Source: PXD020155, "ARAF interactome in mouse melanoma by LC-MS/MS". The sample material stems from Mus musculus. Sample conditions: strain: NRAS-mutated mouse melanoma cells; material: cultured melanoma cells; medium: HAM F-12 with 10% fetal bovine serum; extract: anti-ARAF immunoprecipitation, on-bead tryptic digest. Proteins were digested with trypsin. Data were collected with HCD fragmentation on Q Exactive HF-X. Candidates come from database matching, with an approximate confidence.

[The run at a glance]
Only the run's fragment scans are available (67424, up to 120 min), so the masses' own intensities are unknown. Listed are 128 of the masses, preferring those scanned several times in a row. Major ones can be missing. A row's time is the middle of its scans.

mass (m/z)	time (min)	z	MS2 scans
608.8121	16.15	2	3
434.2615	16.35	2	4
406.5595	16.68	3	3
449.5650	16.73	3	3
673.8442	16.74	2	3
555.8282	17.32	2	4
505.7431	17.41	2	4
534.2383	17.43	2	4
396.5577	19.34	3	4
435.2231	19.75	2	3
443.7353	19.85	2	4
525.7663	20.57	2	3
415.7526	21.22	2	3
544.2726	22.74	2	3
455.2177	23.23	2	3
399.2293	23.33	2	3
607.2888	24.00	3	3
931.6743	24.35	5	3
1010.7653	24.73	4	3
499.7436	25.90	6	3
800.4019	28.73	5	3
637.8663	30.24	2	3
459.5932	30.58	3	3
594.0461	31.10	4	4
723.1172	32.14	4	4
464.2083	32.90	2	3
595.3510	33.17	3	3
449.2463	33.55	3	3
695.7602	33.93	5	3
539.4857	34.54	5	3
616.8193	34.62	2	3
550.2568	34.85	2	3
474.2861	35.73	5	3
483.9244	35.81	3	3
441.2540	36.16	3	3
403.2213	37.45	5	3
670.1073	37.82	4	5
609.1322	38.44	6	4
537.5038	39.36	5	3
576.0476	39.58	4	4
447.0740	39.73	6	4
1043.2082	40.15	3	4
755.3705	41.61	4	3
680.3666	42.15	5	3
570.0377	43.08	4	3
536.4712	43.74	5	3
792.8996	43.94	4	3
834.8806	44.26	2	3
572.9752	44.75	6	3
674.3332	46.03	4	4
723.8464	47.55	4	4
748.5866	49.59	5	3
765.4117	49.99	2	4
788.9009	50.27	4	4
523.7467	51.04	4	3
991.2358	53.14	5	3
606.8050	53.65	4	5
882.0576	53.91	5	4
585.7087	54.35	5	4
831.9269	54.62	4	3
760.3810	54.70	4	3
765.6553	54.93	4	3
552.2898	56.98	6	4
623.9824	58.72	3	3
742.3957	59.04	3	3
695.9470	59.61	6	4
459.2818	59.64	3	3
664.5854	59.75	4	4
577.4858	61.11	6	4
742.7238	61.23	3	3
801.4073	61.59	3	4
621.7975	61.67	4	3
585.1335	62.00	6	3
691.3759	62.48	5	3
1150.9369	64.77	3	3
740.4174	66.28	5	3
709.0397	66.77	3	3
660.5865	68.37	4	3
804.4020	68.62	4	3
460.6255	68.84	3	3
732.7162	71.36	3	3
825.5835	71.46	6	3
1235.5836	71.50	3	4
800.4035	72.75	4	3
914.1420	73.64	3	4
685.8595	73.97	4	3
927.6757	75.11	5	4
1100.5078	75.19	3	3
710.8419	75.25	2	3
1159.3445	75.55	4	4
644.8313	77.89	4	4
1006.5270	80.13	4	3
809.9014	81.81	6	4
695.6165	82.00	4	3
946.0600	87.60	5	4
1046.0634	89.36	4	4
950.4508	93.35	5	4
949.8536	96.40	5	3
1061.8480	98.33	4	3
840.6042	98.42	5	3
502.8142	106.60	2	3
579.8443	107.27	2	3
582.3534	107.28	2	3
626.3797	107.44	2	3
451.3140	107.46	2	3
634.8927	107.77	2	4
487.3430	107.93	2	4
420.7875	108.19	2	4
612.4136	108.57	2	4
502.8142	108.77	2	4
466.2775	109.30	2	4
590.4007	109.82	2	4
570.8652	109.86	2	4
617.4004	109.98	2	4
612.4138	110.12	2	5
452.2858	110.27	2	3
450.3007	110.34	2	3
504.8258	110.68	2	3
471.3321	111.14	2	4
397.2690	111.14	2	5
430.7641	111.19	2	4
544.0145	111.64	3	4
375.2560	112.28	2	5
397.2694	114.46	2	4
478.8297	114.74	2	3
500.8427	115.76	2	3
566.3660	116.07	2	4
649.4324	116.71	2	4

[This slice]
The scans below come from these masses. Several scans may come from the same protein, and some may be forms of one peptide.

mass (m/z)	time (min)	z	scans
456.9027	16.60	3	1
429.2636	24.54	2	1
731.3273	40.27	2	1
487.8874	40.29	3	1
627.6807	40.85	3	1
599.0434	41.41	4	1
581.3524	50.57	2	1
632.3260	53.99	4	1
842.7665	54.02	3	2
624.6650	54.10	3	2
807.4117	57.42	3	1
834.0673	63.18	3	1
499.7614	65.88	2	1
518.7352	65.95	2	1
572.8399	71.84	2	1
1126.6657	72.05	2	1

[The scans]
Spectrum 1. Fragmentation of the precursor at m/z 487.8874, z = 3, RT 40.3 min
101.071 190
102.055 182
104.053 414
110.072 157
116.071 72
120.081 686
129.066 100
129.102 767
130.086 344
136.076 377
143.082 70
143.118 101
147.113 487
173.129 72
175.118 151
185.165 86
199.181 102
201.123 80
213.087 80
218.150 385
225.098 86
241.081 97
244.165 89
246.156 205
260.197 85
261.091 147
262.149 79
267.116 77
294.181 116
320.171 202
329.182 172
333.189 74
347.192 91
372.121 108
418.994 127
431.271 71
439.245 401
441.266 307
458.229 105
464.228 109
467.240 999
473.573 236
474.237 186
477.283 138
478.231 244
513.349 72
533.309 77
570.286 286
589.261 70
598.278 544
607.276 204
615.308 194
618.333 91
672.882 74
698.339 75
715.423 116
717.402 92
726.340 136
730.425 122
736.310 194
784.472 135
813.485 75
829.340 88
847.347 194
Sequence: RYFMQEEMEAK (99%)
Assignments:
imm(Q): 101.071
imm(E): 102.055
imm(M): 104.053
imm(F): 120.081
y(1)-H2O: 129.102
y(1)-NH3: 130.086
imm(Y): 136.076
y(1): 147.113
y(2)-NH3: 201.123
y(2): 218.150
internal EM: 261.091
b(2): 320.171
y(3)-H2O: 329.182
y(3): 347.192
a(3): 439.245
b(3): 467.240
y(4): 478.231
a(4): 570.286
y(5)-H2O: 589.261
b(4): 598.278
y(5): 607.276
a(5): 698.339
b(5): 726.340
y(6): 736.310
y(7)-NH3: 847.347

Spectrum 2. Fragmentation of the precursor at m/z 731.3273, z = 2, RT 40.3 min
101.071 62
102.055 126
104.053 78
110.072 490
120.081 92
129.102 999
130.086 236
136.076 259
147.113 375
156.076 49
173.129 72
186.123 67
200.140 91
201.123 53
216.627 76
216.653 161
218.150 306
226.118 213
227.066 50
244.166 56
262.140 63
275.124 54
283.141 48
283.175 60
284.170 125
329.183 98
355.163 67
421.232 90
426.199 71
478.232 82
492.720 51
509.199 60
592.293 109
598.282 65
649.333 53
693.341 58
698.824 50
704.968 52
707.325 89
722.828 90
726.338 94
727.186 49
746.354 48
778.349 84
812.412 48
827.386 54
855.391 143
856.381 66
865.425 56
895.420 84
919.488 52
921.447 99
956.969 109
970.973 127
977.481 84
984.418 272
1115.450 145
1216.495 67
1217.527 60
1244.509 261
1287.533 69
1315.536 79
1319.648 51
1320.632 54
Same neutral mass as scan 1, in a different charge state and at about the same time. Shared peaks include that scan's b(4), b(5), y(1), y(2) and y(4).
Sequence: RYFMQEEMEAK (99%)
Assignments:
imm(Q): 101.071
imm(E): 102.055
imm(M): 104.053
imm(F): 120.081
y(1)-H2O: 129.102
y(1)-NH3: 130.086
imm(Y): 136.076
y(1): 147.113
y(2)-H2O: 200.140
y(2)-NH3: 201.123
y(2): 218.150
y(3)-H2O: 329.183
b(5)-NH3++: 355.163
y(4): 478.232
b(7)++: 492.720
b(4): 598.282
b(5): 726.338
a(6): 827.386
b(6): 855.391
b(7): 984.418
b(8): 1115.450
b(9): 1244.509
y(10)-H2O: 1287.533
b(10): 1315.536

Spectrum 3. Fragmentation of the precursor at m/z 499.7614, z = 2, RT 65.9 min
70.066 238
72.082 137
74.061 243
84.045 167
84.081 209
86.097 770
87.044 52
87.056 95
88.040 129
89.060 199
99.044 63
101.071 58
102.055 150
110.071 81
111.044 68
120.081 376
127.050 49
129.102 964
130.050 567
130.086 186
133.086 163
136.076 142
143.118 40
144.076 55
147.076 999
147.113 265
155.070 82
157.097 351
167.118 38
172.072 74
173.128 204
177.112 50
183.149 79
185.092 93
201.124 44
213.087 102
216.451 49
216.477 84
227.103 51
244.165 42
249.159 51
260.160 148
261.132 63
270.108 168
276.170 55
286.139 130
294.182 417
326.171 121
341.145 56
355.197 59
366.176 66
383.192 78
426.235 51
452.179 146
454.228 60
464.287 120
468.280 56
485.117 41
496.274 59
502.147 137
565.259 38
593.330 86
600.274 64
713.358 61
Sequence: GVEAGPDLLQ (90%)
Assignments:
imm(P): 70.066
imm(V): 72.082
imm(E-H2O): 84.045
imm(L/I): 86.097
imm(D): 88.040
imm(Q): 101.071
imm(E): 102.055
a(2): 129.102
y(1)-NH3: 130.050
y(1): 147.076
b(2): 157.097
internal PD-CO: 185.092
internal PD: 213.087
y(2): 260.160
internal GPD: 270.108
b(3): 286.139
internal PDL: 326.171
internal AGPD: 341.145
internal GPDL: 383.192

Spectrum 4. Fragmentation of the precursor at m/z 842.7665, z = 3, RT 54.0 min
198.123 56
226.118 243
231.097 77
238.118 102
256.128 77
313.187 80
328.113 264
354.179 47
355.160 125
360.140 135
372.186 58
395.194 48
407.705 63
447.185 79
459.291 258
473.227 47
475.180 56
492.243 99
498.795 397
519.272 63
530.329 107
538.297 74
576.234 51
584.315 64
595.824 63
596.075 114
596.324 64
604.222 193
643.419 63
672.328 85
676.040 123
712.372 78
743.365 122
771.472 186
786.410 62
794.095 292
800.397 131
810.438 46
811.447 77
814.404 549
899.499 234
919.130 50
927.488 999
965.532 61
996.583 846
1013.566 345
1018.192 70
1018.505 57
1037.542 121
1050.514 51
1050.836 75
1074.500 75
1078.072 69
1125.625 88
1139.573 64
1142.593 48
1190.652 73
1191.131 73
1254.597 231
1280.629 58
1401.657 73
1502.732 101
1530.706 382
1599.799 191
Sequence: RVGETEAALPDDFEPQGALAPSKK (99%)
Assignments:
internal PQ-CO: 198.123
internal PQ: 226.118
internal ET: 231.097
internal APS-H2O: 238.118
internal APS: 256.128
internal PSK: 313.187
internal PDD: 328.113
internal PQGA: 354.179
internal EPQ: 355.160
internal ETE: 360.140
b(7)++: 372.186
b(8)++: 407.705
y(4): 459.291
internal PDDF: 475.180
y(10)++: 498.795
y(5): 530.329
internal PQGALA: 538.297
internal PDDFE: 604.222
y(6): 643.419
b(6): 672.328
b(7): 743.365
y(8): 771.472
a(8): 786.410
y(15)++: 800.397
b(8): 814.404
a(9): 899.499
b(9): 927.488
y(10): 996.583
y(11): 1125.625
b(11): 1139.573
b(12): 1254.597
b(13): 1401.657
b(14): 1530.706
y(15): 1599.799

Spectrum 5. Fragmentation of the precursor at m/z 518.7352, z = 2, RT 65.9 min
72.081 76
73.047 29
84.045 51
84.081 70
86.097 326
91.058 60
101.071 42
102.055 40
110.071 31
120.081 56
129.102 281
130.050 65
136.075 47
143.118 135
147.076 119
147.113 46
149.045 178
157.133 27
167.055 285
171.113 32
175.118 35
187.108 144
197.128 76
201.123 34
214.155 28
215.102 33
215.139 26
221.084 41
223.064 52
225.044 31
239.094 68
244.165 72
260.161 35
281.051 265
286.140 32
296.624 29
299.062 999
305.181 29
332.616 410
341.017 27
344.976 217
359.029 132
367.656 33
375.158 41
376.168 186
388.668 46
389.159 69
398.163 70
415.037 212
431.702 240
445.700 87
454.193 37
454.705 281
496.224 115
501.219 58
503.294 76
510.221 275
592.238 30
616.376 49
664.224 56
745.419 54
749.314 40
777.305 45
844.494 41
Sequence: GVEAGPDLLQ plus a calcium ion in place of two protons (+37.947 Da), site not determined (40%); or none of these (60%)
Assignments:
imm(V): 72.081
imm(E-H2O): 84.045
imm(L/I): 86.097
imm(Q): 101.071
imm(E): 102.055
a(2): 129.102
y(1)-NH3: 130.050
y(1): 147.076
y(2): 260.161
b(3): 286.140
precursor-NH3++: 510.221
b(7): 664.224
a(8): 749.314
b(8): 777.305

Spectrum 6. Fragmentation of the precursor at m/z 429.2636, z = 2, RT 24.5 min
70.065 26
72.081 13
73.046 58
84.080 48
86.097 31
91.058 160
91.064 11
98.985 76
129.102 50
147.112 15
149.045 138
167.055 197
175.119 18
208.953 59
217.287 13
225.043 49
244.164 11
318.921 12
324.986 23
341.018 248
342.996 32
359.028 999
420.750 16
Sequence: KDNILVR (25%); or none of these (75%)
Assignments:
imm(V): 72.081
imm(K-NH3): 84.080
imm(L/I): 86.097
y(1): 175.119
precursor-NH3++: 420.750

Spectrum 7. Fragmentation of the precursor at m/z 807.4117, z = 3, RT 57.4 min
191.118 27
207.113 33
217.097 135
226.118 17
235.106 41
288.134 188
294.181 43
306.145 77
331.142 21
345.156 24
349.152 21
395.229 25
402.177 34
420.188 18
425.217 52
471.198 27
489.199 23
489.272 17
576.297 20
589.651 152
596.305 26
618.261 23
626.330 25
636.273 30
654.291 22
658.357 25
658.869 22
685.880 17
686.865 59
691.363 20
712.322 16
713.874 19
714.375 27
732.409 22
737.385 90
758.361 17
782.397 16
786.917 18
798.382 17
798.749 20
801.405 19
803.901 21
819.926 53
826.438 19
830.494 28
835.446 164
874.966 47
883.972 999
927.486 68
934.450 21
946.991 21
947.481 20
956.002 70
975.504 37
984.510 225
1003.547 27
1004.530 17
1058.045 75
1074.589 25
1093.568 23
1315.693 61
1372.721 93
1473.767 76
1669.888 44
Sequence: FSAFGGSPPVTGPGSASALRSPTSGK (99%)
Assignments:
a(2): 207.113
b(2)-H2O: 217.097
b(2): 235.106
b(3)-H2O: 288.134
internal PPV: 294.181
b(3): 306.145
internal FGGS: 349.152
internal PPVT: 395.229
y(5): 489.272
y(6): 576.297
b(7)-H2O: 636.273
b(7): 654.291
y(14)++: 658.357
y(15)++: 686.865
y(7): 732.409
y(16)++: 737.385
y(17)++: 786.917
precursor-H2O+++: 801.405
y(18)-H2O++: 826.438
y(18)++: 835.446
y(19)-H2O++: 874.966
y(19)++: 883.972
y(20)++: 927.486
y(21)-H2O++: 946.991
y(21)-NH3++: 947.481
y(21)++: 956.002
y(22)-H2O++: 975.504
y(22)++: 984.510
y(10): 1003.547
y(23)++: 1058.045
y(11): 1074.589
y(24)++: 1093.568
y(14): 1315.693
y(15): 1372.721
y(16): 1473.767
y(18): 1669.888

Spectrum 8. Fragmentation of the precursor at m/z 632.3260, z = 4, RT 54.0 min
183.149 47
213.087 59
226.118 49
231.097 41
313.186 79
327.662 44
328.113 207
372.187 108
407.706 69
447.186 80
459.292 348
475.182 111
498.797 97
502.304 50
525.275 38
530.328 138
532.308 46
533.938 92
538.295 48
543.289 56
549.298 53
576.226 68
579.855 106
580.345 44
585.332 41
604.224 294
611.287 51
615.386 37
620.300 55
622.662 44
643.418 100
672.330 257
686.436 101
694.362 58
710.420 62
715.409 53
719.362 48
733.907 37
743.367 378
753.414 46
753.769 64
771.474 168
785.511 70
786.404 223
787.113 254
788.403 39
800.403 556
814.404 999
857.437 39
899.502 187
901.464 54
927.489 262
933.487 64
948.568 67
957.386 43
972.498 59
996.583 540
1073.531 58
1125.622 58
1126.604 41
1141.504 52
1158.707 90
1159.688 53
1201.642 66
The same neutral mass as scan 4, at another charge and at about the same time. Recurring here: scan 4's y(4), y(5), y(6), y(8), y(10), y(10)++, y(11) and y(15)++.
Sequence: RVGETEAALPDDFEPQGALAPSKK (99%)
Assignments:
internal PD: 213.087
internal PQ: 226.118
internal ET: 231.097
internal PSK: 313.186
b(6)-H2O++: 327.662
internal PDD: 328.113
b(7)++: 372.187
b(8)++: 407.706
y(4): 459.292
internal PDDF: 475.182
y(10)++: 498.797
b(5)-H2O: 525.275
y(5): 530.328
y(15)+++: 533.938
internal PQGALA: 538.295
b(5): 543.289
internal PDDFE: 604.224
y(6): 643.418
b(6): 672.330
y(13)++: 694.362
b(7): 743.367
y(8): 771.474
y(15)++: 800.403
b(8): 814.404
b(9): 927.489
y(10): 996.583
y(11): 1125.622

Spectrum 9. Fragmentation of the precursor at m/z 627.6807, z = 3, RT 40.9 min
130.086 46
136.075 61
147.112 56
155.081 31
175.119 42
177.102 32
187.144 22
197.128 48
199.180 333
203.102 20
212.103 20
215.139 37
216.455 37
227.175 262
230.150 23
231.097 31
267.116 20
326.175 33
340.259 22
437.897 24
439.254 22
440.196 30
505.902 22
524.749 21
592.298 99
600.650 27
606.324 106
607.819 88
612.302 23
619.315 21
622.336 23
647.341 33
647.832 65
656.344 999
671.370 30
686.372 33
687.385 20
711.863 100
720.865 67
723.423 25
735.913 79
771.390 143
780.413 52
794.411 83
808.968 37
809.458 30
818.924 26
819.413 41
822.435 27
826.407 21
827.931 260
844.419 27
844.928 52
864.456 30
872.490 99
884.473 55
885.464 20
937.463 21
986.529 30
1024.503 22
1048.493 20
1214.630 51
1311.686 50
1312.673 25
Sequence: ILLTEPPMNPTKNREK (99%)
Assignments:
y(1)-NH3: 130.086
y(1): 147.112
internal LT-CO: 187.144
internal LT-H2O: 197.128
a(2): 199.180
internal TE-CO: 203.102
internal NP: 212.103
internal LT: 215.139
b(2): 227.175
internal TK: 230.150
internal TE: 231.097
b(3): 340.259
internal PPMN: 440.196
y(10)++: 607.819
y(11)-H2O++: 647.341
y(11)-NH3++: 647.832
y(11)++: 656.344
y(12)-H2O++: 711.863
y(12)++: 720.865
y(13)++: 771.390
y(14)-H2O++: 818.924
y(14)-NH3++: 819.413
y(14)++: 827.931
y(7): 872.490
y(15)++: 884.473
y(8): 986.529
y(10): 1214.630
y(11): 1311.686

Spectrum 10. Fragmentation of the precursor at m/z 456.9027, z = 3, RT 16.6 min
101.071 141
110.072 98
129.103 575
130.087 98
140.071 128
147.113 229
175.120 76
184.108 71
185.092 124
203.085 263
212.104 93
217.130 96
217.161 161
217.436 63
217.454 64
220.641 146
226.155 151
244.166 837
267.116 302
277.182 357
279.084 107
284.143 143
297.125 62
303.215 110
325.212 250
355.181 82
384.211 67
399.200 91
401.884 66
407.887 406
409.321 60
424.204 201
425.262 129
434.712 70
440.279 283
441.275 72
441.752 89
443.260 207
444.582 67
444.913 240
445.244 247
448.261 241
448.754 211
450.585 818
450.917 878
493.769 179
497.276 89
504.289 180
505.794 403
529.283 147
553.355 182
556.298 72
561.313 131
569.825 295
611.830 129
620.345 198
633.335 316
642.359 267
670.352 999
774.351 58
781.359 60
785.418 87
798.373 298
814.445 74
Sequence: unidentified

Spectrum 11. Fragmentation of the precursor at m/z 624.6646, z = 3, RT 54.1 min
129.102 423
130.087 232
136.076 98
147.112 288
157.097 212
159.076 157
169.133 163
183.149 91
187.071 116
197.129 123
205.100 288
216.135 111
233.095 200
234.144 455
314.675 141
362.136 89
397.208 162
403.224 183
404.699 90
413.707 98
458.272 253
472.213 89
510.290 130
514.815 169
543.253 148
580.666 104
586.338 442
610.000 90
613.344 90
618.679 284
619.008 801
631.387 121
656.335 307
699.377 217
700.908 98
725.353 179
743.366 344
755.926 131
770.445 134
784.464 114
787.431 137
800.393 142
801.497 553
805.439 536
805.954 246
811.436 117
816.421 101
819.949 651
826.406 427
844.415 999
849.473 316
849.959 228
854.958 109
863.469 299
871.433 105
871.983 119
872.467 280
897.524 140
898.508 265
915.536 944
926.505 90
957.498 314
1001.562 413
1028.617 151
Sequence: TMEPVAELPVPSATSSKK (90%)
Assignments:
y(1)-H2O: 129.102
y(1)-NH3: 130.087
y(1): 147.112
a(2): 205.100
y(4)-H2O++: 216.135
b(2): 233.095
b(3): 362.136
y(8)++: 403.224
y(12)-H2O++: 613.344
y(15)++: 755.926
y(8)-H2O: 787.431
y(8): 805.439
y(16)-H2O++: 811.436
y(10): 1001.562
Likely interfering peptide: DAERAISTLNGLRLQSK (3+), giving b(2) 187.071, y(2) 234.144, b(4) 472.213, b(5) 543.253, y(5) 631.387, b(6) 656.335, b(7) 743.366, y(7) 801.497, b(8) 844.415, y(8) 915.536, b(9) 957.498, y(9) 1028.617

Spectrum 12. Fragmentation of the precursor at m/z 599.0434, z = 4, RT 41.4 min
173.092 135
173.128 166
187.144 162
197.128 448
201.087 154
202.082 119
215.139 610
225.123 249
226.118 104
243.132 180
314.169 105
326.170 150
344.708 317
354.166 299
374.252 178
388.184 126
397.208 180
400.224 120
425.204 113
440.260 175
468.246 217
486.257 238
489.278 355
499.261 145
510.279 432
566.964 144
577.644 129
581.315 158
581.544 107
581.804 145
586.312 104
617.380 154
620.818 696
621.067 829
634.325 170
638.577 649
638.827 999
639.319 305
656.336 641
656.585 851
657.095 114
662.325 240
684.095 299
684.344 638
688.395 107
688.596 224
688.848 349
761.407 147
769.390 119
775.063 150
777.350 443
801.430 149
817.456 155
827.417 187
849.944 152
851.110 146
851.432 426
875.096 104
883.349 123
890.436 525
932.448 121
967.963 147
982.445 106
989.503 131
Sequence: NKETLSNETVSSNVIDYGHASK (90%)
Assignments:
b(2)-NH3: 226.118
internal VSSN: 388.184
y(5): 499.261
b(5): 586.312
y(6): 662.325
y(13)++: 688.848
b(7)-H2O: 769.390
y(7): 777.350
y(8): 890.436
y(9): 989.503

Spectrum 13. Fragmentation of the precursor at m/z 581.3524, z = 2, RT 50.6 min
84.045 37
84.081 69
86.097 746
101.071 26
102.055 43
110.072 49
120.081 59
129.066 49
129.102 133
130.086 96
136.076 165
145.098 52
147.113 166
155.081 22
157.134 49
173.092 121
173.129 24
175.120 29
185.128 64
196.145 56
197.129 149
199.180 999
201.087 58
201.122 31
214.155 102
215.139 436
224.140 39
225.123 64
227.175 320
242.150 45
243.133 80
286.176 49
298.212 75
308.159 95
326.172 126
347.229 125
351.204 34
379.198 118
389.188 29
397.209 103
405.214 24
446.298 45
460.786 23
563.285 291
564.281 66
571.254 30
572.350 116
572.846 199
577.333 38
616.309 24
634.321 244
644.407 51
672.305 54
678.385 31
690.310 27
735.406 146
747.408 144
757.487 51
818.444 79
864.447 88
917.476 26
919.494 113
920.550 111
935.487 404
Sequence: QLYLERVLK (99%)
Assignments:
imm(E-H2O): 84.045
imm(K-NH3): 84.081
imm(L/I): 86.097
a(1): 101.071
imm(E): 102.055
y(1)-H2O: 129.102
y(1)-NH3: 130.086
imm(Y): 136.076
y(1): 147.113
a(2): 214.155
b(2)-H2O: 224.140
b(2)-NH3: 225.123
b(2): 242.150
b(3): 405.214
y(7)++: 460.786
precursor-H2O++: 572.350
precursor-NH3++: 572.846
y(5): 644.407
y(6): 757.487
y(7): 920.550
Likely interfering peptide: LIAEGTMVTVK (2+), giving b(2) 227.175, b(3) 298.212, y(3) 347.229, y(4) 446.298, y(6) 678.385, y(7) 735.406, y(8) 864.447, y(9) 935.487

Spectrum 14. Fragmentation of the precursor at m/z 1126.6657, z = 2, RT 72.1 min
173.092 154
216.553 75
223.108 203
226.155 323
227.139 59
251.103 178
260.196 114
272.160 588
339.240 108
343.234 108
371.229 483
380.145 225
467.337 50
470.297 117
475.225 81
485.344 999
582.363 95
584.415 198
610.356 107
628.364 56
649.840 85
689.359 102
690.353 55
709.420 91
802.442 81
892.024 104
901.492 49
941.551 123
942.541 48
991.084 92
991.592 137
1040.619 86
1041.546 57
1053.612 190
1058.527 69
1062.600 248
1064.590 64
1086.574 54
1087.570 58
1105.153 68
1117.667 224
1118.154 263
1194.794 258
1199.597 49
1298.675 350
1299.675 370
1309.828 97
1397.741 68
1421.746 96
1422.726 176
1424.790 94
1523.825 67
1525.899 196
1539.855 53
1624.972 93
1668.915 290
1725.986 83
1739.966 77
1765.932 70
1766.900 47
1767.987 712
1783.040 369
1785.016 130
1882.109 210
Sequence: TAVVVGTVTDDVRILEVPKLK (99%)
Assignments:
b(2): 173.092
internal PK: 226.155
y(2): 260.196
b(3): 272.160
internal PKL: 339.240
a(4): 343.234
b(4): 371.229
y(4)-H2O: 467.337
b(5): 470.297
y(4): 485.344
y(5): 584.415
b(7)-H2O: 610.356
b(7): 628.364
b(8)-H2O: 709.420
y(16)++: 892.024
y(17)++: 941.551
y(18)++: 991.084
y(18)++ M+1: 991.592
y(19)++: 1040.619
b(20)++: 1053.612
b(11): 1058.527
precursor-H2O++: 1117.667
precursor-NH3++: 1118.154
y(10): 1194.794
y(11): 1309.828
y(13): 1525.899
b(15): 1539.855
y(14): 1624.972
b(16): 1668.915
y(15): 1725.986
b(17): 1767.987
y(16): 1783.040
y(17): 1882.109

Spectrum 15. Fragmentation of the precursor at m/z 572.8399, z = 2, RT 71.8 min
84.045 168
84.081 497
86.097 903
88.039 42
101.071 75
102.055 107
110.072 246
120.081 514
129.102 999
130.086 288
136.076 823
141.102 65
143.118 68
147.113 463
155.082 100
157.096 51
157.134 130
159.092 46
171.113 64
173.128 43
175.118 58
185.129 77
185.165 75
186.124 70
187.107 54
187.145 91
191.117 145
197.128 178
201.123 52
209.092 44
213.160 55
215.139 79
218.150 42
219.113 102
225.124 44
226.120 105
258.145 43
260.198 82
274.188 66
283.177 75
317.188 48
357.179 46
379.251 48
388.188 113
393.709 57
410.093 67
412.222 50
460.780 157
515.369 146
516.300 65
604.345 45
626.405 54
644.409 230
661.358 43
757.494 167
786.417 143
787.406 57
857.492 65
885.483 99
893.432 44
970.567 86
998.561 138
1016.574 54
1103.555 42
Against scan 13, this peptide measures about 17.03 Da lighter. Shared peaks include scan 13's y(1), y(5), y(6) and y(7)++. Shifted by that mass: scan 13's b(2) to 225.124, b(3) to 388.188.
Sequence: [Gln->pyro-Glu]-QLYLERVLK (99%)
Assignments:
a(1): 84.045
imm(K-NH3): 84.081
imm(L/I): 86.097
imm(Q): 101.071
imm(E): 102.055
y(1)-H2O: 129.102
y(1)-NH3: 130.086
imm(Y): 136.076
y(1): 147.113
internal VL-CO: 185.165
a(2): 197.128
internal VL: 213.160
b(2): 225.124
y(2): 260.198
y(6)++: 379.251
b(3): 388.188
b(6)++: 393.709
y(7)++: 460.780
y(4): 515.369
y(5)-H2O: 626.405
y(5): 644.409
y(6): 757.494
b(6): 786.417
a(7): 857.492
b(7): 885.483
a(8): 970.567
b(8): 998.561

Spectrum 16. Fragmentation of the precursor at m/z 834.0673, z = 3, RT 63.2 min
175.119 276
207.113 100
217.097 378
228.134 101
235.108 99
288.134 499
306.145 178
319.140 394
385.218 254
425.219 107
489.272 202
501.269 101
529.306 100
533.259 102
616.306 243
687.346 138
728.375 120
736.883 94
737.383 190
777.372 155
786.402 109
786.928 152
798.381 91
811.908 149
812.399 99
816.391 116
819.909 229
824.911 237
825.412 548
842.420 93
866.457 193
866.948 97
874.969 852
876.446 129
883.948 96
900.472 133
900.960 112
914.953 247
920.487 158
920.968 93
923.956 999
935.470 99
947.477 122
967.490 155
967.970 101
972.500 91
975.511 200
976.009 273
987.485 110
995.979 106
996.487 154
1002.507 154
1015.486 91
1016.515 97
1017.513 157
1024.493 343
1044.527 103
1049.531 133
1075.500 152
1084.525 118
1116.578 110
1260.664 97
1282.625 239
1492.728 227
Against scan 7, this peptide measures about 79.97 Da heavier. Recurring here: that scan's b(2), b(3) and y(5). Moved by the same mass, divided by the ion's charge: scan 7's y(16)++ to 777.372, y(19)++ to 923.956, y(20)++ to 967.490, y(21)++ to 995.979, y(22)++ to 1024.493.
Sequence: FSAFGGSPPVTGPGSASALRS[Phospho]PTSGK (75%); or none of these (25%)
Assignments:
a(2): 207.113
b(2)-H2O: 217.097
b(2): 235.108
b(3)-H2O: 288.134
b(3): 306.145
y(5): 489.272
y(10)-H2O++: 533.259
y(16)-H3PO4++: 728.375
y(16)++: 777.372
y(19)-H3PO4++: 874.969
y(19)-H2O++: 914.953
y(19)++: 923.956
b(10): 947.477
y(20)++: 967.490
y(22)-H3PO4++: 975.511
y(22)-H3PO4++ M+1: 976.009
y(21)-NH3++: 987.485
y(21)++: 995.979
y(9): 996.487
y(22)-H2O++: 1015.486
y(22)++: 1024.493

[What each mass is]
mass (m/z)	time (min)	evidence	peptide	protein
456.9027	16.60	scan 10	not assigned	-
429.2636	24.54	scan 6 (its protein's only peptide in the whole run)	KDNILVR (only a guess)	Arid4b, if the peptide is right (rests on one peptide)
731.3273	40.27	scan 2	RYFMQEEMEAK	Polr1g
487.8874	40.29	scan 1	RYFMQEEMEAK	Polr1g
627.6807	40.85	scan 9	ILLTEPPMNPTKNREK	Actr2
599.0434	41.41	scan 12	NKETLSNETVSSNVIDYGHASK	Znf638
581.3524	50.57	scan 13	QLYLERVLK	Actr2
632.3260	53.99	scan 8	RVGETEAALPDDFEPQGALAPSKK	Polr1g
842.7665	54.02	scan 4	RVGETEAALPDDFEPQGALAPSKK	Polr1g
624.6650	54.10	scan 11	TMEPVAELPVPSATSSKK	Polr1g
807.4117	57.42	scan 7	FSAFGGSPPVTGPGSASALRSPTSGK	Polr1g
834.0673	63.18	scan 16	FSAFGGSPPVTGPGSASALRS[Phospho]PTSGK (uncertain)	Polr1g, if the peptide is right
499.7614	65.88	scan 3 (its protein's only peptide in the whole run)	GVEAGPDLLQ	Predicted gene 20537 (G3UYK7) (rests on one peptide)
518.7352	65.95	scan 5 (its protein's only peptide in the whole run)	GVEAGPDLLQ with a calcium ion in place of two protons (+37.947 Da) (unlocalised) (only a guess)	Predicted gene 20537 (G3UYK7), if the peptide is right (rests on one peptide)
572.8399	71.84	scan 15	[Gln->pyro-Glu]-QLYLERVLK	Actr2
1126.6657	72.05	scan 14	TAVVVGTVTDDVRILEVPKLK	Rpl18

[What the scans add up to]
- Scans 1, 2, 4, 7, 8 and 11: 4 peptides of DNA-directed RNA polymerase I subunit RPA34 (Polr1g, Q76KJ5). These scans cover residues 150-175, 217-245 and 369-392 of its 399 residues. Scan 16 may belong here too.
- Scans 9, 13 and 15: 2 peptides of Actin-related protein 2 (Actr2, P61161). These scans cover residues 107-122 and 323-331 of its 394 residues.